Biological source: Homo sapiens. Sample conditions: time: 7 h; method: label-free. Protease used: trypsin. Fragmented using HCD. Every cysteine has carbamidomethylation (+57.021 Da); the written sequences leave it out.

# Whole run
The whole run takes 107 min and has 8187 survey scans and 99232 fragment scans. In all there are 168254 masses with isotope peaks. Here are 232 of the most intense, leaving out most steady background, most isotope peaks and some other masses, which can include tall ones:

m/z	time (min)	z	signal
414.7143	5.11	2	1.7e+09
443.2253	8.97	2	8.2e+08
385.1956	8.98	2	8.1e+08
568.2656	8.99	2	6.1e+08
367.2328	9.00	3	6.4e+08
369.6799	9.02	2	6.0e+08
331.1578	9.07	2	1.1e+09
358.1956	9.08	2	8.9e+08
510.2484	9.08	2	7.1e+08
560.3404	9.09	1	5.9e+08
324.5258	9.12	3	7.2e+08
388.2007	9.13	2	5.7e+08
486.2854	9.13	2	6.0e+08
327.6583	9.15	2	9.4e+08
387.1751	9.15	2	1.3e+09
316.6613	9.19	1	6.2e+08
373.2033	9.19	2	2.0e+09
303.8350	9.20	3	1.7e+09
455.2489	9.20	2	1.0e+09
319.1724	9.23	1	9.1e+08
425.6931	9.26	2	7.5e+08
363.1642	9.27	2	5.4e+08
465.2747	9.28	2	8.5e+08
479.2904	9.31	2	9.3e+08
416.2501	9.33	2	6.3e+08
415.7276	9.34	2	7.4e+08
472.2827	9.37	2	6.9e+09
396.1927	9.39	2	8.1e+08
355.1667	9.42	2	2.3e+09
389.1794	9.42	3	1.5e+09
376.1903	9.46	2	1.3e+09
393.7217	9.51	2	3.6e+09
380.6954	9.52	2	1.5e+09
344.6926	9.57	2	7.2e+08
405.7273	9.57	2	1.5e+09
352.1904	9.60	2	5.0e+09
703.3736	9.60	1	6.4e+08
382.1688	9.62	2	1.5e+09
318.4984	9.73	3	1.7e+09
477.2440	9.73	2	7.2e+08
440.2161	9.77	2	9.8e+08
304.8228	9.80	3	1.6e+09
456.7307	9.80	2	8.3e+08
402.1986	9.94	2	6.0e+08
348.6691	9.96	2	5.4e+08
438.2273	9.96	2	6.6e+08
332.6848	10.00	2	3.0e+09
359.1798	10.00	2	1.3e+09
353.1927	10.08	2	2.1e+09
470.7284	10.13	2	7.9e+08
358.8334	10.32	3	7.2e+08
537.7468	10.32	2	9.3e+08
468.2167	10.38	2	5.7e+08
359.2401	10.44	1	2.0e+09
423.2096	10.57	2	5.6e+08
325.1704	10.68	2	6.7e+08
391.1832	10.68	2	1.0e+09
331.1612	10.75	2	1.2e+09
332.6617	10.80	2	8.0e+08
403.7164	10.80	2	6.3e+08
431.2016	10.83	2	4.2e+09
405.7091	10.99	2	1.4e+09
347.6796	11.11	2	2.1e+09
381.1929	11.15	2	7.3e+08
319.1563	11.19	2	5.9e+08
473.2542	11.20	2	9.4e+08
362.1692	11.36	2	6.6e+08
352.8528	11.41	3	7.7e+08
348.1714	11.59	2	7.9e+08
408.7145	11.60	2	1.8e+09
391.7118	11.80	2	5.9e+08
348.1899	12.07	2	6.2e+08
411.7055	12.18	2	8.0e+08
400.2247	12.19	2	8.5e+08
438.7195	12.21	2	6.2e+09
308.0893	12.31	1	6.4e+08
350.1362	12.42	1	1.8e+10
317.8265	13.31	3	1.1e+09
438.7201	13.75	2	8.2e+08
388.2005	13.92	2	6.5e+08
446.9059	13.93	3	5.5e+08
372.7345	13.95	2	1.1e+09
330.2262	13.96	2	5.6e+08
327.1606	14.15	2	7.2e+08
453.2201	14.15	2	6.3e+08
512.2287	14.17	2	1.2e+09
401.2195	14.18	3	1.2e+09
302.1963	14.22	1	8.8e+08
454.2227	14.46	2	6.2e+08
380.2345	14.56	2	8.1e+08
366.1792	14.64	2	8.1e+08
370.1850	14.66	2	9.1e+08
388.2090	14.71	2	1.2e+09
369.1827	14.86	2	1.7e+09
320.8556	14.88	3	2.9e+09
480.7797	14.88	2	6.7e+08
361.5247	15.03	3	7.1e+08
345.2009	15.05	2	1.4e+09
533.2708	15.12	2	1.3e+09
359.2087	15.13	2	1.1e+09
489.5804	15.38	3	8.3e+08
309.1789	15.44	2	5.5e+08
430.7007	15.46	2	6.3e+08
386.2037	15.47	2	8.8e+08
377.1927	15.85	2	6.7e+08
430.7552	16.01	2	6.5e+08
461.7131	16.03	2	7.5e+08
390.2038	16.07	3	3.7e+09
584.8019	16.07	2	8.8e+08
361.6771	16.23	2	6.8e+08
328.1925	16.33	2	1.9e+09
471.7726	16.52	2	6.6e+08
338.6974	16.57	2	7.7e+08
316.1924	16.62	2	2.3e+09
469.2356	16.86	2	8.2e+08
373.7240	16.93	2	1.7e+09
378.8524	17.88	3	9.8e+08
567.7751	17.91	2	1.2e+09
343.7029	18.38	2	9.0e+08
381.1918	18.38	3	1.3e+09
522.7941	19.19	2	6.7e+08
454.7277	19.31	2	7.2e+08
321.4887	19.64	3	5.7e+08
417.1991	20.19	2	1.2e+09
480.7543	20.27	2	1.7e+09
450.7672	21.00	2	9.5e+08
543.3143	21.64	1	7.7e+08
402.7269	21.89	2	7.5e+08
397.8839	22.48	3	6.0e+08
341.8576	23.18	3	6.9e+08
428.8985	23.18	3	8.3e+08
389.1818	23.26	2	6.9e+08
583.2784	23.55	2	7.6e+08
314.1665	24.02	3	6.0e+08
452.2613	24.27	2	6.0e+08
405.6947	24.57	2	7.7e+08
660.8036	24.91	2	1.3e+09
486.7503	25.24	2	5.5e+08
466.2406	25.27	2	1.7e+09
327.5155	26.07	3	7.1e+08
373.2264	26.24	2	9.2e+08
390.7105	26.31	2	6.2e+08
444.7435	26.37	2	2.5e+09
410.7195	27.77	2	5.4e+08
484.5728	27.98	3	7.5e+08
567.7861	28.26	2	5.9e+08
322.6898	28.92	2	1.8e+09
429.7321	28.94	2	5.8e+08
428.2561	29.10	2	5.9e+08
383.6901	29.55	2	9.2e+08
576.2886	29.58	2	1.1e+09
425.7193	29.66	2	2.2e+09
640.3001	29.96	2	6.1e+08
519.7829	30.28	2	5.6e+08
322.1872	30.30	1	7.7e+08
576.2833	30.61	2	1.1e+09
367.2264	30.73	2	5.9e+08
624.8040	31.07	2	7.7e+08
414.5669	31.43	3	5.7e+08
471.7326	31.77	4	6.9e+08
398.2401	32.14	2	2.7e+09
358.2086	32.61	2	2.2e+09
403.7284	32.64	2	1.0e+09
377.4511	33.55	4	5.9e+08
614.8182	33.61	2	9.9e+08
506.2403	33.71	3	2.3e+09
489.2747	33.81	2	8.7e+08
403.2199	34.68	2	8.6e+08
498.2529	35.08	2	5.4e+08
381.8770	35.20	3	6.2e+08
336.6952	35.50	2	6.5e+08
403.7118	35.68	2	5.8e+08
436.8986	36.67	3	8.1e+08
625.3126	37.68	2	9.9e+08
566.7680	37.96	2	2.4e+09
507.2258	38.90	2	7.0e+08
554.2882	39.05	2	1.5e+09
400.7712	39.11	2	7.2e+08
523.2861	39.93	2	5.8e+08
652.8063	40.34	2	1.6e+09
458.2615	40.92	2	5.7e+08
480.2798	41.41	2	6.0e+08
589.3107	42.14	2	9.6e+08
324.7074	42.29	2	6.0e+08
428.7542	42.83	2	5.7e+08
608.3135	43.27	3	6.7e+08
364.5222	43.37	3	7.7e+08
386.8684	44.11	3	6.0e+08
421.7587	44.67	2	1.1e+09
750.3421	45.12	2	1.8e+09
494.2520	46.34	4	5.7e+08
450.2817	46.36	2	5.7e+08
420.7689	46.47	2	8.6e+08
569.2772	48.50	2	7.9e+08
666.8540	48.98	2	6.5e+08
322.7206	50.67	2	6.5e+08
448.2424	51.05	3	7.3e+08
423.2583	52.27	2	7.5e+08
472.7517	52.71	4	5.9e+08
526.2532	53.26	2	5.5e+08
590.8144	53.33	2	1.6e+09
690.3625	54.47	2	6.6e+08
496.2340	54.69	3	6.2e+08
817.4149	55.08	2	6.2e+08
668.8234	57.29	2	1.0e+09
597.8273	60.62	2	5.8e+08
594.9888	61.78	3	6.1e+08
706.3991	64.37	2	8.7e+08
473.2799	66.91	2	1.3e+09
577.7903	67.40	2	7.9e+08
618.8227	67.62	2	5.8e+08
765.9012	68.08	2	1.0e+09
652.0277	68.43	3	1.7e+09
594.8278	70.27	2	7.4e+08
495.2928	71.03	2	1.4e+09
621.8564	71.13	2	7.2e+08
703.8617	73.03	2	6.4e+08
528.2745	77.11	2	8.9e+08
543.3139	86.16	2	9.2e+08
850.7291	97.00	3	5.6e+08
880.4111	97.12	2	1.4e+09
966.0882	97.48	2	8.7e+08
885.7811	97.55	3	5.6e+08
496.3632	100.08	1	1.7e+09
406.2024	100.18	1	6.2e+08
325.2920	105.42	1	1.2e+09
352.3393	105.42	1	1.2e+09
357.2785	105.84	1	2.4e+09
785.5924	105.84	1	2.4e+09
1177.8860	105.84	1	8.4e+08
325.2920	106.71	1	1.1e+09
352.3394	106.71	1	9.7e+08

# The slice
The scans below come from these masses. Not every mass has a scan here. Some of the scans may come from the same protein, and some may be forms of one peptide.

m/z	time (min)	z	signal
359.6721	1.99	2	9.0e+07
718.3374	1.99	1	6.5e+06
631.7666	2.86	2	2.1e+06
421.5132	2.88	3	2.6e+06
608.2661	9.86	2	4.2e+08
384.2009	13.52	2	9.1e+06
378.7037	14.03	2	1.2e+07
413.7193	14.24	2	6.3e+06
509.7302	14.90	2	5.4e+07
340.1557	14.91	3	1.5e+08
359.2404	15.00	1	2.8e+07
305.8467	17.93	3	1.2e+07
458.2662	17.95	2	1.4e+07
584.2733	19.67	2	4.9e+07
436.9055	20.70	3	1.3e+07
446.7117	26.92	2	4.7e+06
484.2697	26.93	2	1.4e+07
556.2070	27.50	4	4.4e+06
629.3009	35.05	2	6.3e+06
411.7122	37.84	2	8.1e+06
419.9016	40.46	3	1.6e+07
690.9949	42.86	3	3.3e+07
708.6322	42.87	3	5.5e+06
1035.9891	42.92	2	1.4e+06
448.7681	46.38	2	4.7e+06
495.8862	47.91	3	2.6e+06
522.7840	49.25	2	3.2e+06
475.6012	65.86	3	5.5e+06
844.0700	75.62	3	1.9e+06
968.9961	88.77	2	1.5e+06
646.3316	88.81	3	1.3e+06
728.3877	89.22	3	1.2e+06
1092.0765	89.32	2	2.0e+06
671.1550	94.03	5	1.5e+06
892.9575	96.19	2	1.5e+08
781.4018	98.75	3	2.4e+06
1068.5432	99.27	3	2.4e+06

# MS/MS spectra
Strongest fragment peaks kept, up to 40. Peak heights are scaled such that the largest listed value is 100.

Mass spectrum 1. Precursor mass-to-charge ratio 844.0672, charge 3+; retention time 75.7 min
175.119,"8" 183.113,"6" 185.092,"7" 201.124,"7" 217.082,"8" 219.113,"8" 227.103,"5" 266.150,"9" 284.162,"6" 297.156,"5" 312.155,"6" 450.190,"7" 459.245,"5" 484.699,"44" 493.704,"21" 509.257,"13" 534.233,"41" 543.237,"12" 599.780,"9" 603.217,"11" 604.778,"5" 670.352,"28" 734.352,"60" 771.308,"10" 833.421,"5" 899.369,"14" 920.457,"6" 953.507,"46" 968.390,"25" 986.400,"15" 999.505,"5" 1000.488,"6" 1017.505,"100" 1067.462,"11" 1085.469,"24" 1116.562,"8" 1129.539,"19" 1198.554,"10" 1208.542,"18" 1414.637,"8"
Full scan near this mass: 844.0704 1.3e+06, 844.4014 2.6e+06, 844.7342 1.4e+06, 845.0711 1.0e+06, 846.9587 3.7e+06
Interpretation: PGSNCSPAQSVLSEVPSVPTNGM[Oxidation]AK
Match probability: 0.90
Could also be: none in contention
Assignments: 185.092 [internal SP], 201.124 [y2-NH3], 217.082 [internal SE], 266.150 [internal VPS-H2O], 284.162 [internal VPS], 297.156 [internal PAQ], 509.257 [y10^2], 603.217 [b6], 670.352 [y7-CH4SO], 734.352 [y7], 771.308 [b8], 833.421 [y8], 899.369 [b9], 920.457 [y9], 953.507 [y10-CH4SO], 968.390 [b10-H2O], 986.400 [b10], 1017.505 [y10], 1067.462 [b11-H2O], 1085.469 [b11], 1198.554 [b12], 1414.637 [b14]

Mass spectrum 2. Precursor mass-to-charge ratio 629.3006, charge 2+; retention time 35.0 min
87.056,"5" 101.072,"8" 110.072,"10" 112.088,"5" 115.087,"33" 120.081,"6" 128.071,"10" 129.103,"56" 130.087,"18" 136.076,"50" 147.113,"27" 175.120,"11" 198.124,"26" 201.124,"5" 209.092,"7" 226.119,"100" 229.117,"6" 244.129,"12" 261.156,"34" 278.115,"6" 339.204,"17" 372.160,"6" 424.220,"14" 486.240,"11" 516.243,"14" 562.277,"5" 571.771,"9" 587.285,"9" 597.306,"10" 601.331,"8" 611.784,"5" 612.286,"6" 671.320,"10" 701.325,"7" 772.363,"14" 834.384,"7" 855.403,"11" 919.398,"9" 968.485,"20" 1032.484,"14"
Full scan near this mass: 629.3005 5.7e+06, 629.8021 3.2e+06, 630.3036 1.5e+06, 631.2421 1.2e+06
Interpretation: PQLM[Oxidation]ANYYNK
Match probability: 0.99
Could also be: none in contention
Assignments: 87.056 [imm(N)], 101.072 [imm(Q)], 129.103 [y1-H2O], 130.087 [y1-NH3], 136.076 [imm(Y)], 147.113 [y1], 198.124 [a2], 209.092 [b2-NH3], 226.119 [b2], 244.129 [y2-NH3], 261.156 [y2], 278.115 [internal NY], 339.204 [b3], 424.220 [y3], 486.240 [b4], 587.285 [y4], 597.306 [parent-CH4SO^2], 671.320 [b6], 701.325 [y5], 772.363 [y6], 834.384 [b7], 855.403 [y7-CH4SO], 919.398 [y7], 968.485 [y8-CH4SO], 1032.484 [y8]

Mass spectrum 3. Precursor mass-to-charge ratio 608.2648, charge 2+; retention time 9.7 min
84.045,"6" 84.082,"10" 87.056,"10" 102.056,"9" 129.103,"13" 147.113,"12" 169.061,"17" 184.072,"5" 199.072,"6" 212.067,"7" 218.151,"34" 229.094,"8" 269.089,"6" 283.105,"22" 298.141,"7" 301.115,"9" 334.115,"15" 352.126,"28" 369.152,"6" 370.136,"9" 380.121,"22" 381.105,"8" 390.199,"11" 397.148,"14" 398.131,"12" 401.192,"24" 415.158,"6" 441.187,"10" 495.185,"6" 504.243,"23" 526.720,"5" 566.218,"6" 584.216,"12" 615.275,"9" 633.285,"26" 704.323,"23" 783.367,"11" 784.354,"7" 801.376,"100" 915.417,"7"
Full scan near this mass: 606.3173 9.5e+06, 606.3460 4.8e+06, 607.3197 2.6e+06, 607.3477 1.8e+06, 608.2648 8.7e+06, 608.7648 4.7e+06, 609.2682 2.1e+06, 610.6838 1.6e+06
Interpretation: EGNNPAENGDAK
Match probability: 0.99
Could also be: none in contention
Assignments: 84.045 [imm(E-H2O)], 84.082 [imm(K-NH3)], 87.056 [imm(N)], 102.056 [a1], 129.103 [y1-H2O], 147.113 [y1], 169.061 [b2-H2O], 218.151 [y2], 229.094 [internal NN], 283.105 [b3-H2O], 298.141 [internal PAE], 301.115 [b3], 390.199 [y4], 397.148 [b4-H2O], 398.131 [b4-NH3], 401.192 [y8^2], 415.158 [b4], 495.185 [b5-NH3], 504.243 [y5], 566.218 [b6-NH3], 615.275 [y6-H2O], 633.285 [y6], 704.323 [y7], 783.367 [y8-H2O], 784.354 [y8-NH3], 801.376 [y8], 915.417 [y9]

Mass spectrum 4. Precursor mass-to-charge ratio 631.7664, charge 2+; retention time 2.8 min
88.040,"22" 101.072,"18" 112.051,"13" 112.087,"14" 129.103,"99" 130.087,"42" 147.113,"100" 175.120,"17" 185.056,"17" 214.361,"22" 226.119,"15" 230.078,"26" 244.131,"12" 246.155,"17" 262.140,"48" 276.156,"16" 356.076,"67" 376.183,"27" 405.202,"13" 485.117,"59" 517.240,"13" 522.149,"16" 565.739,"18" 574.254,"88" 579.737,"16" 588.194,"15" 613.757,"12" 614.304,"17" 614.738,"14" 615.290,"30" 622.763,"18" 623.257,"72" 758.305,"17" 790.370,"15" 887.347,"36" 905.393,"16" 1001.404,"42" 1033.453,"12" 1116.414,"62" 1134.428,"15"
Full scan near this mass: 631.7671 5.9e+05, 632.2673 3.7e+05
Interpretation: DNQDREENDK
Match probability: 0.99
Could also be: none in contention
Assignments: 88.040 [a1], 101.072 [imm(Q)], 112.087 [imm(R-NH3)], 129.103 [y1-H2O], 130.087 [y1-NH3], 147.113 [y1], 230.078 [b2], 244.131 [y2-H2O], 262.140 [y2], 376.183 [y3], 565.739 [y9-NH3^2], 574.254 [y9^2], 622.763 [parent-H2O^2], 623.257 [parent-NH3^2], 758.305 [b6], 790.370 [y6], 887.347 [b7], 905.393 [y7], 1001.404 [b8], 1033.453 [y8], 1116.414 [b9]

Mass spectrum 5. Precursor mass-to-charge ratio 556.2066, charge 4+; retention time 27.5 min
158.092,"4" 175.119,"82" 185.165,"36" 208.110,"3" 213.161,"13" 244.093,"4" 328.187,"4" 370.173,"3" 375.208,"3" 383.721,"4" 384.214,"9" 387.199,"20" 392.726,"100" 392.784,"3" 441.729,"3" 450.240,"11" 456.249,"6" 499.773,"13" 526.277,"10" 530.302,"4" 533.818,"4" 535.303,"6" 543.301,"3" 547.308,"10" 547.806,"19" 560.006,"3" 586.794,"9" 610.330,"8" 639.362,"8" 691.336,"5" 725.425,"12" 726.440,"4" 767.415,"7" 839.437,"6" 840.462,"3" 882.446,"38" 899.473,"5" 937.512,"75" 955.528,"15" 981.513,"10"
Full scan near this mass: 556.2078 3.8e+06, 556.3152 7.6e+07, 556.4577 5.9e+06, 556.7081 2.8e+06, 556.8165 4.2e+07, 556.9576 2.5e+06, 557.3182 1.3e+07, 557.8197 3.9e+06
Interpretation: no reliable match

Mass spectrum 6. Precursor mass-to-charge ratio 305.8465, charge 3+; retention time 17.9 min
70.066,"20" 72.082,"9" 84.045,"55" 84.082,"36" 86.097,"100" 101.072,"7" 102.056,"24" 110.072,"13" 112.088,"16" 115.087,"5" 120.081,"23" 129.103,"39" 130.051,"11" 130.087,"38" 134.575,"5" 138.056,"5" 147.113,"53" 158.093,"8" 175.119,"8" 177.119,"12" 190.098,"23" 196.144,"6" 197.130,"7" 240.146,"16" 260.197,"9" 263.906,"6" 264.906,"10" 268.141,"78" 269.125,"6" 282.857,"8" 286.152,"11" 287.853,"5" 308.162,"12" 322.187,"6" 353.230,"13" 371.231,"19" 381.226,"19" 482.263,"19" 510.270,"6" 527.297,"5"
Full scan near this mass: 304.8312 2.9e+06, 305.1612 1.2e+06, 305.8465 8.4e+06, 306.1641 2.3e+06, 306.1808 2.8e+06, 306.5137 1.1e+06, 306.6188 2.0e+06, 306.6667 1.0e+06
Interpretation: ERLEQIK
Match probability: 0.95
Could also be: none in contention
Assignments: 84.045 [imm(E-H2O)], 84.082 [imm(K-NH3)], 86.097 [imm(L/I)], 101.072 [imm(Q)], 102.056 [a1], 112.088 [imm(R-NH3)], 129.103 [y1-H2O], 130.087 [y1-NH3], 134.575 [b2-H2O^2], 147.113 [y1], 260.197 [y2], 268.141 [b2-H2O], 269.125 [b2-NH3], 286.152 [b2], 371.231 [y3-NH3], 381.226 [b3-H2O], 510.270 [b4-H2O], 527.297 [internal RLEQ]

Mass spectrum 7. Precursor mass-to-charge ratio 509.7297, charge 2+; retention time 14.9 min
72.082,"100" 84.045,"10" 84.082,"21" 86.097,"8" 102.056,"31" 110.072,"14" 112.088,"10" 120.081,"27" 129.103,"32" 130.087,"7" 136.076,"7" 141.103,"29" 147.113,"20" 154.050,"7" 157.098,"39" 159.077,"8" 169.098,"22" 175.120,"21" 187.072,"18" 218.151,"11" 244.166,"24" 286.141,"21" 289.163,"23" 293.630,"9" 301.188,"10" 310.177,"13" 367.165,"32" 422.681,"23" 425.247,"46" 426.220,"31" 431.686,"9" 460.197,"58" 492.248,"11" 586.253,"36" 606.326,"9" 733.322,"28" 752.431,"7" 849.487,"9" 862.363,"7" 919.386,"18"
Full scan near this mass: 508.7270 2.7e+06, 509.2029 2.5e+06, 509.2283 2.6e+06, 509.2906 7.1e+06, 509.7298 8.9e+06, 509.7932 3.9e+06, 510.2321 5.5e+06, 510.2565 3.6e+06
Interpretation: VGEFCHNR
Match probability: 0.99
Could also be: none in contention
Assignments: 72.082 [imm(V)], 84.045 [imm(E-H2O)], 102.056 [imm(E)], 110.072 [imm(H)], 112.088 [imm(R-NH3)], 120.081 [imm(F)], 129.103 [a2], 157.098 [b2], 159.077 [internal GE-CO], 175.120 [y1], 187.072 [internal GE], 286.141 [b3], 289.163 [y2], 293.630 [y4^2], 367.165 [y5^2], 426.220 [y3], 431.686 [y6^2], 460.197 [y7^2], 586.253 [y4], 733.322 [y5], 862.363 [y6], 919.386 [y7]

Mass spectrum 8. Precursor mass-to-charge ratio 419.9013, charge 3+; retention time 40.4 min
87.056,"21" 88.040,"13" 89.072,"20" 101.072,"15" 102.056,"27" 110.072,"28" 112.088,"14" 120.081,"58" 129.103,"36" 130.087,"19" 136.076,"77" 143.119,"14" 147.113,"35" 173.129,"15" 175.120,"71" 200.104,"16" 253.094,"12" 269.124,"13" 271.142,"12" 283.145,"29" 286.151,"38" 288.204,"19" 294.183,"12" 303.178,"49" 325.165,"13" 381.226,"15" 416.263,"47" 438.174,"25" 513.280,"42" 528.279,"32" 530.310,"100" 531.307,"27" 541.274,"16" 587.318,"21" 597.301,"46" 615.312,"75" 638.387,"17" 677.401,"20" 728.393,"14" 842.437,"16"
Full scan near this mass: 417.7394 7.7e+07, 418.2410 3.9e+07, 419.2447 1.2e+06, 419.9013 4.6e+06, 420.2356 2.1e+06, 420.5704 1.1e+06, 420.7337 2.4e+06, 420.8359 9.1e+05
Interpretation: ERLESLNIQR
Match probability: 0.99
Could also be: none in contention
Assignments: 87.056 [imm(N)], 101.072 [imm(Q)], 102.056 [a1], 112.088 [imm(R-NH3)], 175.120 [y1], 269.124 [b2-NH3], 286.151 [b2], 303.178 [y2], 381.226 [b3-H2O], 416.263 [y3], 513.280 [y4-NH3], 528.279 [b4], 530.310 [y4], 587.318 [a5], 597.301 [b5-H2O], 615.312 [b5], 728.393 [b6], 842.437 [b7]

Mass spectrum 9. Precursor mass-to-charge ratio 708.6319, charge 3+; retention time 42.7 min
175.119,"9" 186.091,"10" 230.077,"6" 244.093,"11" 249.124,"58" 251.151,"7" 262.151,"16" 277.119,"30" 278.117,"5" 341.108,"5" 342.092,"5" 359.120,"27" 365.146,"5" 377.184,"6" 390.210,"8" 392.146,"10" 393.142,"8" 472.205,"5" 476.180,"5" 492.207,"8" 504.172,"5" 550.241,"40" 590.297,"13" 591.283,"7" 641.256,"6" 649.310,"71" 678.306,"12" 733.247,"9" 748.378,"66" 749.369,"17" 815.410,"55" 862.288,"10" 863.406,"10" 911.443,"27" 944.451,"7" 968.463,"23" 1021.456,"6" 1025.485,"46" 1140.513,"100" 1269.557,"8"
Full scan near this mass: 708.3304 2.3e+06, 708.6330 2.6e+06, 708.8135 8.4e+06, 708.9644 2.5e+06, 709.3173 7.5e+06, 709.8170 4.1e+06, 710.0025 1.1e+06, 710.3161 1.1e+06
Interpretation: IHVSDQELQSANASVDDSR, carrying an iron(III) ion in place of three protons (+52.911 Da) at an undetermined site
Match probability: 0.40
Could also be: something else, probability 0.60
Assignments: 175.119 [y1], 251.151 [b2], 262.151 [y2], 377.184 [y3], 492.207 [y4], 678.306 [y6], 733.247 [b6], 862.288 [b7], 1021.456 [y10]

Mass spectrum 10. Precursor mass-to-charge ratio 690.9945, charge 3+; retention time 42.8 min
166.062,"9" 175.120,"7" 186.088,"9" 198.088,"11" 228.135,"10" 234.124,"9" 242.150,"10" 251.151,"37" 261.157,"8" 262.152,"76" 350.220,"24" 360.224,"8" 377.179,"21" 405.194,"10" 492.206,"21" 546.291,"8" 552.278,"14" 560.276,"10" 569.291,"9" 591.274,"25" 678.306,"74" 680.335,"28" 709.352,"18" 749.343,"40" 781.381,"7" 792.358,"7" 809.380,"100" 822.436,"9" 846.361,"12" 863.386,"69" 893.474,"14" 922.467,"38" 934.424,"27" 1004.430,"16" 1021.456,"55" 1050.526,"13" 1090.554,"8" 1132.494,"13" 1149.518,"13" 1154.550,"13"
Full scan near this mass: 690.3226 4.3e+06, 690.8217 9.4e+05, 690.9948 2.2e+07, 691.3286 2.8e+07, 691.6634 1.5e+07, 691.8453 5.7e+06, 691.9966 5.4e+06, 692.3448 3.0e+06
Interpretation: IHVSDQELQSANASVDDSR
Match probability: 0.99
Could also be: none in contention
Assignments: 175.120 [y1], 186.088 [internal AN], 242.150 [internal LQ], 251.151 [b2], 262.152 [y2], 350.220 [b3], 377.179 [y3], 405.194 [b7^2], 492.206 [y4], 552.278 [b5], 560.276 [b10-H2O^2], 591.274 [y5], 678.306 [y6], 680.335 [b6], 749.343 [y7], 781.381 [b15-H2O^2], 792.358 [b7-NH3], 809.380 [b7], 846.361 [y8-NH3], 863.386 [y8], 922.467 [b8], 934.424 [y9], 1004.430 [y10-NH3], 1021.456 [y10], 1050.526 [b9], 1132.494 [y11-NH3], 1149.518 [y11]

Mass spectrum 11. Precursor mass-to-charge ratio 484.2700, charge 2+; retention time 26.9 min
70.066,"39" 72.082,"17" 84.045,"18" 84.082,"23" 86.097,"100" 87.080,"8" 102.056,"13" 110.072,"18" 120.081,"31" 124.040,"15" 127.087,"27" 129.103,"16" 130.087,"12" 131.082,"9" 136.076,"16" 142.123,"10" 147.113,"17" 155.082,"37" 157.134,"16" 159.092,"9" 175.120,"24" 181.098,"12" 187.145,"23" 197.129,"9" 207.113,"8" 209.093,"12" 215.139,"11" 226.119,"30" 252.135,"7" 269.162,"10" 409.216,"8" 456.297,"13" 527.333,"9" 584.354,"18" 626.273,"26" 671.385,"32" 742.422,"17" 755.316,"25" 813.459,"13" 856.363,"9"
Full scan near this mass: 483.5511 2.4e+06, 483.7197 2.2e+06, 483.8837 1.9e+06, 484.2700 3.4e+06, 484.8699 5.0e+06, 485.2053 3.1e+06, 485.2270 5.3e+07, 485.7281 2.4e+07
Interpretation: GPAASGPAAIR
Match probability: 0.99
Could also be: none in contention
Assignments: 70.066 [imm(P)], 86.097 [imm(L/I)], 127.087 [a2], 155.082 [b2], 175.120 [y1], 226.119 [b3], 527.333 [y5], 584.354 [y6], 671.385 [y7], 742.422 [y8], 813.459 [y9]

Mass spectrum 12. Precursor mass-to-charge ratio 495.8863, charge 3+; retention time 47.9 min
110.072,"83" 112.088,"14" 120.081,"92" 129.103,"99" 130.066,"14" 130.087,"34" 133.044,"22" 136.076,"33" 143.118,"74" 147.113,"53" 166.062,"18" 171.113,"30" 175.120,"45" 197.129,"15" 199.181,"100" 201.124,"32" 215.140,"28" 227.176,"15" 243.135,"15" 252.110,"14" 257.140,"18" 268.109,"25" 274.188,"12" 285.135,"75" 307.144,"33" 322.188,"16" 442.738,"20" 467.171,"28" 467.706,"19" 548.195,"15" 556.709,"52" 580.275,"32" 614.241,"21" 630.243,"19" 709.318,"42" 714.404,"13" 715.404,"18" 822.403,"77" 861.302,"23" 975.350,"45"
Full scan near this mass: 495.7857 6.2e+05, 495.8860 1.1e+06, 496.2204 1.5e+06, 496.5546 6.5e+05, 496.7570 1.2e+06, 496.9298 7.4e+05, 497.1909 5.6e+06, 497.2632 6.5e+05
Interpretation: LIFHNSCFCCK
Match probability: 0.99
Could also be: none in contention
Assignments: 110.072 [imm(H)], 120.081 [imm(F)], 129.103 [y1-H2O], 130.087 [y1-NH3], 133.044 [imm(C(cam))], 147.113 [y1], 199.181 [a2], 227.176 [b2], 252.110 [internal HN], 257.140 [internal FH-CO], 285.135 [internal FH], 307.144 [y2], 467.171 [y3], 548.195 [y8-NH3^2], 556.709 [y8^2], 614.241 [y4], 630.243 [y9^2], 861.302 [y6], 975.350 [y7]

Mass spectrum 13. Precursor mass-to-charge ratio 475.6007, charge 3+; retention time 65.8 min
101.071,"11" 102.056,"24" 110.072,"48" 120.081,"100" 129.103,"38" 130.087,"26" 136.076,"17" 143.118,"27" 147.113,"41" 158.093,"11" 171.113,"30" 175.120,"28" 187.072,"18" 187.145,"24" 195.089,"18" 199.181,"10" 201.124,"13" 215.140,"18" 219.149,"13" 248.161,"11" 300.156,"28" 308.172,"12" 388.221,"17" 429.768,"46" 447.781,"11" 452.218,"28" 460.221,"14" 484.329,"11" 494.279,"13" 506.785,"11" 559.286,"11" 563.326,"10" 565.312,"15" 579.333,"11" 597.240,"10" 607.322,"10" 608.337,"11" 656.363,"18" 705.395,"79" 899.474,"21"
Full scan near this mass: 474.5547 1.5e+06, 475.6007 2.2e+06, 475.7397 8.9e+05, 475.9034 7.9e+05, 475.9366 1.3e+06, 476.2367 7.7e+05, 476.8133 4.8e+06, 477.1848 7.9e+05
Interpretation: LGELLGHPSFQVK
Match probability: 0.99
Could also be: none in contention
Assignments: 101.071 [imm(Q)], 102.056 [imm(E)], 110.072 [imm(H)], 120.081 [imm(F)], 129.103 [y1-H2O], 130.087 [y1-NH3], 143.118 [a2], 147.113 [y1], 171.113 [b2], 187.072 [internal GE], 195.089 [internal GH], 300.156 [b3], 308.172 [internal LGH], 460.221 [internal PSFQ], 506.785 [y9^2], 559.286 [internal PSFQV], 563.326 [y10^2], 608.337 [y5], 656.363 [y12^2], 705.395 [y6], 899.474 [y8]

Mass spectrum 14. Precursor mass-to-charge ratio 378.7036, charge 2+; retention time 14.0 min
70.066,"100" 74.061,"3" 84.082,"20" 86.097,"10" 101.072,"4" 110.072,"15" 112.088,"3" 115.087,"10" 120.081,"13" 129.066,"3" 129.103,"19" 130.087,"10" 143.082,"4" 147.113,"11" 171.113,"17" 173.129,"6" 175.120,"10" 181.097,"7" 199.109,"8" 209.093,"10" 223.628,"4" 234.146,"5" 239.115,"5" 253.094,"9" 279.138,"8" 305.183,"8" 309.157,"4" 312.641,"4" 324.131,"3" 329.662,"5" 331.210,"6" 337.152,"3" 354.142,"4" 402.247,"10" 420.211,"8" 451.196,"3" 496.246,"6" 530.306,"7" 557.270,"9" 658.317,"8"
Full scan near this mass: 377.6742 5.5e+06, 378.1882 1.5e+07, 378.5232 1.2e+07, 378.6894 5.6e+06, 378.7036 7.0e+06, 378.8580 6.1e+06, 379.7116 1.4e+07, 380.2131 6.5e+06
Interpretation: EPGAAGVR
Match probability: 0.95
Could also be: none in contention
Assignments: 70.066 [imm(P)], 112.088 [imm(R-NH3)], 175.120 [y1], 199.109 [a2], 209.093 [b2-H2O], 331.210 [y3], 337.152 [b4-H2O], 402.247 [y4], 530.306 [y6]

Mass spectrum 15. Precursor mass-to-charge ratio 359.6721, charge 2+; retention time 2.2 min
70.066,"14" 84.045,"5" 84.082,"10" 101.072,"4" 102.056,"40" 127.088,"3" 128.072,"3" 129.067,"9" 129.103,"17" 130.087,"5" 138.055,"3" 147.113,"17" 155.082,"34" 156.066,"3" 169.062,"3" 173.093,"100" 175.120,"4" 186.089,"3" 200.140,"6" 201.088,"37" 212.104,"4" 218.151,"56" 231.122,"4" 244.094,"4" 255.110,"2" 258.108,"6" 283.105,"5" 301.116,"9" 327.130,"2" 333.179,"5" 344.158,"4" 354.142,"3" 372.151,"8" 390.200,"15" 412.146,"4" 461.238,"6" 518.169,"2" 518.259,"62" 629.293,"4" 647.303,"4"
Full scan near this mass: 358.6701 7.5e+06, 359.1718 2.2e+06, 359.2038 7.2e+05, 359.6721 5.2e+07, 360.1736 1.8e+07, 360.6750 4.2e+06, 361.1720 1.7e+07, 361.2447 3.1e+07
Interpretation: AEGAGDAK
Match probability: 0.99
Could also be: none in contention
Assignments: 84.045 [imm(E-H2O)], 84.082 [imm(K-NH3)], 101.072 [internal GA-CO], 102.056 [imm(E)], 129.067 [internal GA], 129.103 [y1-H2O], 130.087 [y1-NH3], 147.113 [y1], 173.093 [a2], 186.089 [internal GAG], 200.140 [y2-H2O], 201.088 [b2], 218.151 [y2], 231.122 [y5^2], 244.094 [internal AGD], 258.108 [b3], 301.116 [internal GAGD], 333.179 [y3], 390.200 [y4], 461.238 [y5], 518.259 [y6], 629.293 [y7-H2O], 647.303 [y7]

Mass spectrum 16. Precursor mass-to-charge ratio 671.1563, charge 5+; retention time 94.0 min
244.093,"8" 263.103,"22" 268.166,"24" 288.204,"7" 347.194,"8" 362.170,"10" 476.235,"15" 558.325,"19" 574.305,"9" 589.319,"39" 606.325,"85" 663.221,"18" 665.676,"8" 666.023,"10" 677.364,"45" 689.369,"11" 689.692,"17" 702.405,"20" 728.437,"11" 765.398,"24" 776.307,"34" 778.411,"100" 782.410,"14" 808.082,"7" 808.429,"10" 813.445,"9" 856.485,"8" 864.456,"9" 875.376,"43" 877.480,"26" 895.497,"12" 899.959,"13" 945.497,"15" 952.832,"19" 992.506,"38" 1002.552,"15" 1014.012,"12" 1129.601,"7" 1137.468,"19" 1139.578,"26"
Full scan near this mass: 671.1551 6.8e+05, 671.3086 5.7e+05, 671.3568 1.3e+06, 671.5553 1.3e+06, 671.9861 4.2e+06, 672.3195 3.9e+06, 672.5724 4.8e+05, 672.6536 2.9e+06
Interpretation: VEPAVPGHHGLALGNSALHHLDALDQLLEEAK
Match probability: 0.90
Could also be: none in contention
Assignments: 268.166 [internal PAV], 347.194 [y3], 476.235 [y4], 574.305 [b18^3], 589.319 [y5], 665.676 [b20^3], 702.405 [y6], 765.398 [b23^3], 813.445 [y7-NH3], 864.456 [y15-NH3^2], 899.959 [y16-NH3^2], 945.497 [y8], 952.832 [y27^3], 1129.601 [y10]
Likely interfering peptide: GADCCVLVFDVTAPNTFK/3 at m/z 671.98, with 244.093 [b3], 606.325 [y5], 663.221 [b6], 677.364 [y6], 776.307 [b7], 778.411 [y7], 875.376 [b8], 877.480 [y8], 992.506 [y9], 1137.468 [b10], 1139.578 [y10]

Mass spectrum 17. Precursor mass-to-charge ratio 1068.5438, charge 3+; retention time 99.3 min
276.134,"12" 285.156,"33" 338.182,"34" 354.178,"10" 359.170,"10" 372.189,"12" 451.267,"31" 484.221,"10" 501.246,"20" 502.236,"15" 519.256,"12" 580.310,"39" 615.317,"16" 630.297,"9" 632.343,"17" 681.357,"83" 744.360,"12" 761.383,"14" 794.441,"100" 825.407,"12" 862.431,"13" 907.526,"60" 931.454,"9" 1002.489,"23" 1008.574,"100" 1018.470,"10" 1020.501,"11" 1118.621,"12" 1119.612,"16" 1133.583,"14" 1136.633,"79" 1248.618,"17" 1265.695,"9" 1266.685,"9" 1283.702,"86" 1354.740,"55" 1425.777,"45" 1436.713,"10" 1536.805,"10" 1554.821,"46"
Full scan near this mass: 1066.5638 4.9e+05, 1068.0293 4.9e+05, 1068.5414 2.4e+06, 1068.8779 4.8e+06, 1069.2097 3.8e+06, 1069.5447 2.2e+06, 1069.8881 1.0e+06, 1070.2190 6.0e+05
Interpretation: NGLSFIETSALDSTNVEAAFQTILTEIYR
Match probability: 0.99
Could also be: none in contention
Assignments: 276.134 [internal FQ], 285.156 [b3], 338.182 [y2], 354.178 [b4-H2O], 372.189 [b4], 451.267 [y3], 501.246 [b5-H2O], 519.256 [b5], 580.310 [y4], 615.317 [b6-NH3], 632.343 [b6], 681.357 [y5], 744.360 [b7-NH3], 761.383 [b7], 794.441 [y6], 862.431 [b8], 907.526 [y7], 931.454 [b9-H2O], 1002.489 [b10-H2O], 1008.574 [y8], 1020.501 [b10], 1118.621 [y9-H2O], 1119.612 [y9-NH3], 1133.583 [b11], 1136.633 [y9], 1248.618 [b12], 1265.695 [y10-H2O], 1266.685 [y10-NH3], 1283.702 [y10], 1354.740 [y11], 1425.777 [y12], 1536.805 [y13-H2O], 1554.821 [y13]

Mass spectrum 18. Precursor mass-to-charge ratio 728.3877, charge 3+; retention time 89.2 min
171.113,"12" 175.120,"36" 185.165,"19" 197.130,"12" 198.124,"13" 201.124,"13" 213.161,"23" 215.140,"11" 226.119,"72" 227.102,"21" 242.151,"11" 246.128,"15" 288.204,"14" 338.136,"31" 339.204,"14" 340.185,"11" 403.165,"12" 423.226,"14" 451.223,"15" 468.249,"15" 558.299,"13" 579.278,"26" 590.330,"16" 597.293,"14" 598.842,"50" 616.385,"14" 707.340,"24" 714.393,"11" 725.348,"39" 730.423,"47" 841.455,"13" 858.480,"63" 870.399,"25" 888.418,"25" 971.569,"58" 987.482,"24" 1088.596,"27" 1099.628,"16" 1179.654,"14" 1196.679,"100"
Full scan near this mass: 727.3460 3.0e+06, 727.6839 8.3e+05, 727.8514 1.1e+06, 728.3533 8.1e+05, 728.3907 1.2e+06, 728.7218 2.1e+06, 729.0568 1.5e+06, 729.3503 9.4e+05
Interpretation: EPELQQYVPQLQNNTILR
Match probability: 0.99
Could also be: none in contention
Assignments: 175.120 [y1], 197.130 [internal VP], 198.124 [internal PQ-CO], 215.140 [internal TI], 226.119 [internal PQ], 227.102 [b2], 242.151 [internal LQ], 288.204 [y2], 338.136 [b3-H2O], 339.204 [internal PQL], 340.185 [internal PEL], 451.223 [b4-H2O], 468.249 [internal PELQ], 579.278 [b5-H2O], 590.330 [y10-NH3^2], 597.293 [b5], 598.842 [y10^2], 616.385 [y5], 707.340 [b6-H2O], 725.348 [b6], 730.423 [y6], 841.455 [y7-NH3], 858.480 [y7], 870.399 [b7-H2O], 888.418 [b7], 971.569 [y8], 987.482 [b8], 1099.628 [y9], 1179.654 [y10-NH3], 1196.679 [y10]

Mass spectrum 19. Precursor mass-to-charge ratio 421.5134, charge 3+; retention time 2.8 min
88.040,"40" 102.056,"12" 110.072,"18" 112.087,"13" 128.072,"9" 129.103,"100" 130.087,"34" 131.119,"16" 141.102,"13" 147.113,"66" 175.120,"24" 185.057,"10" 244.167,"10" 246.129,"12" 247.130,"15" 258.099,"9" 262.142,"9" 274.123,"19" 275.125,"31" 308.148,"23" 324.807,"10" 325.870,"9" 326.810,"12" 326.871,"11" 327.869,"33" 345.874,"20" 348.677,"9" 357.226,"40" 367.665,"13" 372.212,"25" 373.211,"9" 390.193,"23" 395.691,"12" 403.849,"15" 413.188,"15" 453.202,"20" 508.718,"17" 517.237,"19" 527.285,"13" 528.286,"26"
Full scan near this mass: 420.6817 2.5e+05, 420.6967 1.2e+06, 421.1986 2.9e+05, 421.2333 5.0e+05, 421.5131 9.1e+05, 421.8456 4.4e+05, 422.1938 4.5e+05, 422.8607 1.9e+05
Interpretation: DNQDREENDK
Match probability: 0.99
Could also be: none in contention
Assignments: 88.040 [a1], 102.056 [imm(E)], 112.087 [imm(R-NH3)], 129.103 [y1-H2O], 130.087 [y1-NH3], 147.113 [y1], 262.142 [y2], 395.691 [y6^2], 453.202 [y7^2], 508.718 [y8-NH3^2], 517.237 [y8^2]

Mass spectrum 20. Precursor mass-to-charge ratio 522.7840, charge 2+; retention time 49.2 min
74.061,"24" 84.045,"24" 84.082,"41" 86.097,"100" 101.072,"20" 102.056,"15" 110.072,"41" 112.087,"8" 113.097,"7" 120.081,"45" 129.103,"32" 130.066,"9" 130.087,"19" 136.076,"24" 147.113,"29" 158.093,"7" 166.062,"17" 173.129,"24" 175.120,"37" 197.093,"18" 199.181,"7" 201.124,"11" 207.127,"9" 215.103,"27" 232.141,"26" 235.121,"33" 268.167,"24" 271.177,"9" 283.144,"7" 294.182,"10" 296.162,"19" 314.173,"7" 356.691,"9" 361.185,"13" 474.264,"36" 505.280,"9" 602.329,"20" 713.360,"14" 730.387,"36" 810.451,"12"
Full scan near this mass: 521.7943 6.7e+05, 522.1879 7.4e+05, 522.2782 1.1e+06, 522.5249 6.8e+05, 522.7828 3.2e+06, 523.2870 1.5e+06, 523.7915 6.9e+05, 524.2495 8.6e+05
Interpretation: PHFQQLFK
Match probability: 0.98
Could also be: none in contention
Assignments: 84.045 [imm(Q-NH3)], 84.082 [imm(K-NH3)], 86.097 [imm(L/I)], 101.072 [imm(Q)], 110.072 [imm(H)], 120.081 [imm(F)], 129.103 [y1-H2O], 130.087 [y1-NH3], 147.113 [y1], 207.127 [a2], 235.121 [b2], 268.167 [y4^2], 294.182 [y2], 474.264 [y7^2], 810.451 [y6]

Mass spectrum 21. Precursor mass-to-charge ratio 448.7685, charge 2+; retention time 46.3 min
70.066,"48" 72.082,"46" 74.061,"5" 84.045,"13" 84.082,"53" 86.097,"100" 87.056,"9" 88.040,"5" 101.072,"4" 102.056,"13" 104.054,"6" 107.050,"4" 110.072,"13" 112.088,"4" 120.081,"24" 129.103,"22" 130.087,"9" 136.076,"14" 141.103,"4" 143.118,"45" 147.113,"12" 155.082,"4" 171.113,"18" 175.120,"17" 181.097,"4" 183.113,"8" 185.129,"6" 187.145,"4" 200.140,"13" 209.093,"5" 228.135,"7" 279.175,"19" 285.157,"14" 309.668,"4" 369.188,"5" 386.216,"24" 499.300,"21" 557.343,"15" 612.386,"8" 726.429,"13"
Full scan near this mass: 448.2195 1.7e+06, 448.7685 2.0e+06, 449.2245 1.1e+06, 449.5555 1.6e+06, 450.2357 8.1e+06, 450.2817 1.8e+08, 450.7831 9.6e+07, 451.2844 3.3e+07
Interpretation: AVNILPNR
Match probability: 0.99
Could also be: none in contention
Assignments: 70.066 [imm(P)], 72.082 [imm(V)], 86.097 [imm(L/I)], 87.056 [imm(N)], 112.088 [imm(R-NH3)], 143.118 [a2], 171.113 [b2], 175.120 [y1], 200.140 [internal NI-CO], 228.135 [internal NI], 285.157 [b3], 369.188 [y3-NH3], 386.216 [y3], 499.300 [y4], 612.386 [y5], 726.429 [y6]

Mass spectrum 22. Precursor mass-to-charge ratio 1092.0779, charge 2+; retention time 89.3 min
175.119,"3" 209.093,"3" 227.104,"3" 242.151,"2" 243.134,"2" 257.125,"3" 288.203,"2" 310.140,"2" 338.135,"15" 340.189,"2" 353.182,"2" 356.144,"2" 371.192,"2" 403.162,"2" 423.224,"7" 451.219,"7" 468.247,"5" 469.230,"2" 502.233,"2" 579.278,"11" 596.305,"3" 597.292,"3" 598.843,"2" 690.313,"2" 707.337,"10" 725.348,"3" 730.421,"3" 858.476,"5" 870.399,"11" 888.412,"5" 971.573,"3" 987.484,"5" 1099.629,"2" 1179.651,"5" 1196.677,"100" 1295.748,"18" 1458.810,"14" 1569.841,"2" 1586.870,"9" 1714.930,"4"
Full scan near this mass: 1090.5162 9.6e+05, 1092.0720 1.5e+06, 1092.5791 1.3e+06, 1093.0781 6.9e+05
Same neutral mass as scan 18, in a different charge state and at about the same time. The peaks in common include scan 18's y1, y2, y6, y7, y8, y9, y10 and y10^2.
Interpretation: EPELQQYVPQLQNNTILR
Match probability: 0.99
Could also be: none in contention
Assignments: 175.119 [y1], 209.093 [b2-H2O], 227.104 [b2], 242.151 [internal LQ], 243.134 [internal EL], 257.125 [internal QQ], 288.203 [y2], 338.135 [b3-H2O], 340.189 [internal PEL], 353.182 [internal ELQ-H2O], 356.144 [b3], 371.192 [internal ELQ], 451.219 [b4-H2O], 468.247 [internal PELQ], 469.230 [b4], 579.278 [b5-H2O], 596.305 [internal PELQQ], 597.292 [b5], 598.843 [y10^2], 707.337 [b6-H2O], 725.348 [b6], 730.421 [y6], 858.476 [y7], 870.399 [b7-H2O], 888.412 [b7], 971.573 [y8], 987.484 [b8], 1099.629 [y9], 1179.651 [y10-NH3], 1196.677 [y10], 1295.748 [y11], 1458.810 [y12], 1569.841 [y13-NH3], 1586.870 [y13], 1714.930 [y14]

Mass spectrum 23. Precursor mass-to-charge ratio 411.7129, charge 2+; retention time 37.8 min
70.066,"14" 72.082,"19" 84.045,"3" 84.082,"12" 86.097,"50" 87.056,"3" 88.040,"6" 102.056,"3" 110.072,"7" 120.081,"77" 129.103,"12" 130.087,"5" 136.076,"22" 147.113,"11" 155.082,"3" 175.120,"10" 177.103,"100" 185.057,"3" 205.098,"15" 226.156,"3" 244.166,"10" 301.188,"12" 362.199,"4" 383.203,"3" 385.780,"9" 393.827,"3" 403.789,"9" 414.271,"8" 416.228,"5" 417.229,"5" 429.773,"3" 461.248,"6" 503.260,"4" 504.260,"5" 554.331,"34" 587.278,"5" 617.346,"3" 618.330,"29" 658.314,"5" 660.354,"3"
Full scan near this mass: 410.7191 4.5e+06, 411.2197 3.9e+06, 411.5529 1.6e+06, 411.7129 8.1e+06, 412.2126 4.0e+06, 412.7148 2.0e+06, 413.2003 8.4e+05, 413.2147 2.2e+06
Interpretation: GFGM[Oxidation]IGPK
Match probability: 0.99
Could also be: none in contention
Assignments: 70.066 [imm(P)], 84.082 [imm(K-NH3)], 86.097 [imm(L/I)], 120.081 [imm(F)], 129.103 [y1-H2O], 130.087 [y1-NH3], 147.113 [y1], 155.082 [internal GP], 177.103 [a2], 205.098 [b2], 226.156 [y2-H2O], 244.166 [y2], 301.188 [y3], 383.203 [y7^2], 414.271 [y4], 554.331 [y6-CH4SO], 618.330 [y6]

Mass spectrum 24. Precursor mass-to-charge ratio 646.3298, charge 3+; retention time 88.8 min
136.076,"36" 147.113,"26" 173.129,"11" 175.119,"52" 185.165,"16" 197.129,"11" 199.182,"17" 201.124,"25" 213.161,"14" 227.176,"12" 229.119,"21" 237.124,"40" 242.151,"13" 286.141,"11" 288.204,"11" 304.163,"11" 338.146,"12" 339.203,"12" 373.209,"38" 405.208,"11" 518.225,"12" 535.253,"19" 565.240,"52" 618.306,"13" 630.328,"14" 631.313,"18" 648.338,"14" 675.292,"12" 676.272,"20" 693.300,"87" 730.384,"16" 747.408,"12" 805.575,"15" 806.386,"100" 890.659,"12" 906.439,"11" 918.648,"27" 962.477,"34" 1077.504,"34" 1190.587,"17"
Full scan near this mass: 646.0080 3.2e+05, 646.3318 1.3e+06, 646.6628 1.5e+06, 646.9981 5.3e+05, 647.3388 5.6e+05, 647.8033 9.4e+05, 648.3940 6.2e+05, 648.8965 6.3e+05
Interpretation: TYGNVLVLDGVIQCTER
Match probability: 0.99
Could also be: none in contention
Assignments: 136.076 [imm(Y)], 175.119 [y1], 185.165 [internal VL-CO], 201.124 [internal LD-CO], 213.161 [internal VL], 229.119 [internal LD], 237.124 [a2], 242.151 [internal IQ], 286.141 [internal LDG], 304.163 [y2], 338.146 [y5-H2O^2], 405.208 [y3], 518.225 [b5-NH3], 535.253 [b5], 565.240 [y4], 630.328 [b6-H2O], 631.313 [b6-NH3], 648.338 [b6], 675.292 [y5-H2O], 676.272 [y5-NH3], 693.300 [y5], 730.384 [b7-NH3], 747.408 [b7], 806.386 [y6], 962.477 [y8], 1077.504 [y9], 1190.587 [y10]

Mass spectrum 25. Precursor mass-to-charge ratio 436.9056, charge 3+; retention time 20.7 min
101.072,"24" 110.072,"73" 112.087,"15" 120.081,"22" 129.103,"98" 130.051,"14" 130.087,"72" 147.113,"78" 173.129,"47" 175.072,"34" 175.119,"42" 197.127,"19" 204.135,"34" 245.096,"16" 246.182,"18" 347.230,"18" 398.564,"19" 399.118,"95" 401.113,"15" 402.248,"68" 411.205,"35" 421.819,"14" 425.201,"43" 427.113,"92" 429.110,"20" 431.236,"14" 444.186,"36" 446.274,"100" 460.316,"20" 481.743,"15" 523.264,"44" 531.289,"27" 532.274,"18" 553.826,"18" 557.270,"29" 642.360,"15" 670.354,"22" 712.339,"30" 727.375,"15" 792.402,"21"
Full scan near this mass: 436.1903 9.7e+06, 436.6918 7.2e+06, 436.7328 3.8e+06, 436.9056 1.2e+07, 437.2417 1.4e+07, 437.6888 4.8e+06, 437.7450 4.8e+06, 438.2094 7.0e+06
Interpretation: QKFQAMDISLK
Match probability: 0.90
Could also be: none in contention
Assignments: 101.072 [a1], 120.081 [imm(F)], 129.103 [y1-H2O], 130.087 [y1-NH3], 147.113 [y1], 347.230 [y3], 425.201 [b7^2], 460.316 [y4], 481.743 [b8^2]

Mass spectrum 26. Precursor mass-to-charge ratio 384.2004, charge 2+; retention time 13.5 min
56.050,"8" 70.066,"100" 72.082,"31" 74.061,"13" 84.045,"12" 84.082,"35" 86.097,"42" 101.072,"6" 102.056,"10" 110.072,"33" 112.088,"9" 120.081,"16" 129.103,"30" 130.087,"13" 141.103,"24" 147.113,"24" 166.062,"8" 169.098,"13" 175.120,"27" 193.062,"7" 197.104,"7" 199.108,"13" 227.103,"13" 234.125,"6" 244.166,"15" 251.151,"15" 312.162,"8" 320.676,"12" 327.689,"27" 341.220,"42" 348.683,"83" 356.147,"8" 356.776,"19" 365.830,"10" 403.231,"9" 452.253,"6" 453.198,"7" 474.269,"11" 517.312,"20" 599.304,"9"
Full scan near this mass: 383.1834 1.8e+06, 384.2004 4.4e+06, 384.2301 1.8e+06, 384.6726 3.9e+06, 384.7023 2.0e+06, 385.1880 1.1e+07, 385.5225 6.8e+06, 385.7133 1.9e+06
Interpretation: APEEPPK
Match probability: 0.99
Could also be: none in contention
Assignments: 70.066 [imm(P)], 84.045 [imm(E-H2O)], 84.082 [imm(K-NH3)], 102.056 [imm(E)], 129.103 [y1-H2O], 130.087 [y1-NH3], 141.103 [a2], 147.113 [y1], 169.098 [b2], 199.108 [internal PE-CO], 227.103 [internal PE], 244.166 [y2], 341.220 [y3], 348.683 [y6^2], 356.147 [internal PEE], 452.253 [y4-H2O], 453.198 [internal PEEP], 599.304 [y5]

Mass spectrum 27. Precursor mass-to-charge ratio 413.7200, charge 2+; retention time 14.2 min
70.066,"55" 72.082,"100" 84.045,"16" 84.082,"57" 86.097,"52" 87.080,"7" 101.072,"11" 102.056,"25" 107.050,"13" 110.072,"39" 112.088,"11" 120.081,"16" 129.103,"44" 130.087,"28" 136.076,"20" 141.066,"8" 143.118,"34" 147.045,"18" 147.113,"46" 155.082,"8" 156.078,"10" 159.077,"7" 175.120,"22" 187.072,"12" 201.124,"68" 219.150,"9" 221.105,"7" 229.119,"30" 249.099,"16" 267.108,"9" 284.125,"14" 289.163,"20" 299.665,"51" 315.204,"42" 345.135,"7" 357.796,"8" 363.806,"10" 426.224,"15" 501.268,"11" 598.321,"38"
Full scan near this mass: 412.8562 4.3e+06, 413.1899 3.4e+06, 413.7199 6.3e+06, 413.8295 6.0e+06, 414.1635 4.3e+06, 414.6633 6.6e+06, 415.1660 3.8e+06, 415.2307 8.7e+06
Interpretation: VEPGEPAK
Match probability: 0.95
Could also be: none in contention
Assignments: 70.066 [imm(P)], 72.082 [imm(V)], 84.045 [imm(E-H2O)], 84.082 [imm(K-NH3)], 102.056 [imm(E)], 129.103 [y1-H2O], 130.087 [y1-NH3], 147.113 [y1], 155.082 [internal PG], 159.077 [internal GE-CO], 187.072 [internal GE], 201.124 [a2], 229.119 [b2], 284.125 [internal EPG], 299.665 [y6^2], 315.204 [y3], 501.268 [y5], 598.321 [y6]

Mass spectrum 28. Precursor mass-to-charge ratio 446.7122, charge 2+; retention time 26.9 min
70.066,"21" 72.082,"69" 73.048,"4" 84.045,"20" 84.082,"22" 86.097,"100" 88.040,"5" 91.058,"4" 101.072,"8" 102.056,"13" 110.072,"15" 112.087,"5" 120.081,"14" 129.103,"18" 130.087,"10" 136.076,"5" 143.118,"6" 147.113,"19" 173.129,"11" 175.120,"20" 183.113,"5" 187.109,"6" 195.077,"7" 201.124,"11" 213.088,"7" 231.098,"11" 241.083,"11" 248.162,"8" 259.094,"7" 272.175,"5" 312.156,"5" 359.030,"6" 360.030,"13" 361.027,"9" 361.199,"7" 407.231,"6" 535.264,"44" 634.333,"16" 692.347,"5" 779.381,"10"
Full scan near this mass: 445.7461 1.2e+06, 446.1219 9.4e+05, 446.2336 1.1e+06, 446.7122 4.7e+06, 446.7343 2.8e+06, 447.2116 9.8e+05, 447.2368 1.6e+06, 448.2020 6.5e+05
Interpretation: EEVSSWR
Match probability: 0.90
Could also be: none in contention
Assignments: 72.082 [imm(V)], 84.045 [imm(E-H2O)], 102.056 [a1], 112.087 [imm(R-NH3)], 175.120 [y1], 231.098 [a2], 241.083 [b2-H2O], 259.094 [b2], 361.199 [y2], 535.264 [y4], 634.333 [y5]

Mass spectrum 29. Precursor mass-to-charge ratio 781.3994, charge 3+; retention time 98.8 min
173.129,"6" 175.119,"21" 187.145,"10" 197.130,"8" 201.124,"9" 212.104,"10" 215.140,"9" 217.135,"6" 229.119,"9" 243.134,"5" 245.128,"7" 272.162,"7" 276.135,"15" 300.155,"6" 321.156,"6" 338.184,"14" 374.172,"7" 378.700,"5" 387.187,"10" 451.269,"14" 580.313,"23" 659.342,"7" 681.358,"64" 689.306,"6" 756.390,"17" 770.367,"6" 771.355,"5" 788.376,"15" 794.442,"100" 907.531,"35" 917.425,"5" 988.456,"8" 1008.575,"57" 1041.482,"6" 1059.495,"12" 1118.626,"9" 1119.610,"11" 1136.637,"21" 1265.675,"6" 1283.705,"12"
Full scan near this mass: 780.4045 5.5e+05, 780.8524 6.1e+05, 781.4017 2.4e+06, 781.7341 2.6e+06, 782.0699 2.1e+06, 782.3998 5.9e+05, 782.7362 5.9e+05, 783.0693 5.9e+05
Relative to scan 17, this peptide measures about 861.43 Da lighter. Shared peaks include that scan's y3, y4, y5, y6, y7, y8, y9 and y10. Moved by the same mass: scan 17's b12 to 387.187 (b4 here).
Interpretation: SALDSTNVEAAFQTILTEIYR
Match probability: 0.99
Could also be: none in contention
Assignments: 175.119 [y1], 187.145 [internal TI-CO], 197.130 [internal TI-H2O], 201.124 [internal LD-CO], 215.140 [internal TI], 229.119 [internal LD], 243.134 [internal EI], 272.162 [b3], 276.135 [internal FQ], 300.155 [internal ALD], 321.156 [y2-NH3], 338.184 [y2], 387.187 [b4], 451.269 [y3], 580.313 [y4], 681.358 [y5], 689.306 [b7], 770.367 [b8-H2O], 771.355 [b8-NH3], 788.376 [b8], 794.442 [y6], 907.531 [y7], 917.425 [b9], 988.456 [b10], 1008.575 [y8], 1041.482 [b11-H2O], 1059.495 [b11], 1118.626 [y9-H2O], 1119.610 [y9-NH3], 1136.637 [y9], 1265.675 [y10-H2O], 1283.705 [y10]

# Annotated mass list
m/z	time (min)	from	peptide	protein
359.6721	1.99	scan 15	AEGAGDAK	HMGN2
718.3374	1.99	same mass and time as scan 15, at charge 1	AEGAGDAK	HMGN2
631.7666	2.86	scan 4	DNQDREENDK	EIF3A
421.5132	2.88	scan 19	DNQDREENDK	EIF3A
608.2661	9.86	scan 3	EGNNPAENGDAK	HMGN2
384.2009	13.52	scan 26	APEEPPK	C1orf52
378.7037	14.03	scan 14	EPGAAGVR	NOC4L
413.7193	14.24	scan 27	VEPGEPAK	C1orf52
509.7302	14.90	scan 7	VGEFCHNR	UBA1
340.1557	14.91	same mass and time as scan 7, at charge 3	VGEFCHNR	UBA1
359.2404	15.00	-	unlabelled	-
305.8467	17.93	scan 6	ERLEQIK	EIF3A
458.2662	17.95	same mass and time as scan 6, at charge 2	ERLEQIK	EIF3A
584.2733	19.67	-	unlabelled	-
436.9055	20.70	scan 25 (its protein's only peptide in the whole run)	QKFQAMDISLK	CDC45 (rests on one peptide)
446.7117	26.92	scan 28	EEVSSWR	EIF3A
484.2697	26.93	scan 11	GPAASGPAAIR	SRM
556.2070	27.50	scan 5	unlabelled	-
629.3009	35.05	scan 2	PQLM[Oxidation]ANYYNK	EIF3A
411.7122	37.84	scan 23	GFGM[Oxidation]IGPK	TMEM214
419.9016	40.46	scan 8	ERLESLNIQR	EIF3A
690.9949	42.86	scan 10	IHVSDQELQSANASVDDSR	UBA1
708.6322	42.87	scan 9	IHVSDQELQSANASVDDSR, carrying an iron(III) ion in place of three protons (+52.911 Da) at an undetermined site (only a guess)	UBA1, if the peptide is right
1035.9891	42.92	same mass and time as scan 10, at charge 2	IHVSDQELQSANASVDDSR	UBA1
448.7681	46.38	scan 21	AVNILPNR	WDR55
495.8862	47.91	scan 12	LIFHNSCFCCK	LIMD2
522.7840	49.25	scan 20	PHFQQLFK	LIMD2
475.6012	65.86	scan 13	LGELLGHPSFQVK	NOC4L
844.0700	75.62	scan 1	PGSNCSPAQSVLSEVPSVPTNGM[Oxidation]AK	UBA1
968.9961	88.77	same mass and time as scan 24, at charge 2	TYGNVLVLDGVIQCTER	SRM
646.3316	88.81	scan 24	TYGNVLVLDGVIQCTER	SRM
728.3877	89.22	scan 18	EPELQQYVPQLQNNTILR	EIF3A
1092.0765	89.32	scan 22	EPELQQYVPQLQNNTILR	EIF3A
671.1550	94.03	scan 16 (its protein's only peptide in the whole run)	VEPAVPGHHGLALGNSALHHLDALDQLLEEAK	GGA3 (rests on one peptide)
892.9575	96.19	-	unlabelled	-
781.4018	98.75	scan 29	SALDSTNVEAAFQTILTEIYR	RAB11A
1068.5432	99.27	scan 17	NGLSFIETSALDSTNVEAAFQTILTEIYR	RAB11A

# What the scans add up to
- Scans 1, 7 and 10: 3 peptides of Ubiquitin-like modifier-activating enzyme 1 (UBA1, P22314). These scans cover residues 19-43, 175-182 and 807-825 of its 1058 residues. Scan 9 may belong here too.
- Scans 2, 4, 6, 8, 18, 19, 22 and 28: 6 peptides of Eukaryotic translation initiation factor 3 subunit A (EIF3A, Q14152). These scans cover residues 269-278, 421-438, 580-589, 638-644, 1212-1221 and 1305-1311 of its 1382 residues.
- Scans 3 and 15: 2 peptides of Non-histone chromosomal protein HMG-17 (HMGN2, P05204). These scans cover residues 65-76 and 83-90 of its 90 residues.
- Scans 11 and 24: 2 peptides of Spermidine synthase (SRM, P19623). These scans cover residues 7-17 and 58-74 of its 302 residues.
- Scans 12 and 20: 2 peptides of LIM domain-containing protein 2 (LIMD2, Q9BT23). These scans cover residues 58-68 and 90-97 of its 127 residues.
- Scans 13 and 14: 2 peptides of Nucleolar complex protein 4 homolog (NOC4L, Q9BVI4). These scans cover residues 4-11 and 103-115 of its 516 residues.
- Scans 17 and 29: 2 peptides of Ras-related protein Rab-11A (RAB11A, P62491). These scans cover residues 146-174 of its 216 residues.
- Scans 26 and 27: 2 peptides of UPF0690 protein C1orf52 (C1orf52, Q8N6N3). These scans cover residues 89-95 and 172-179 of its 182 residues.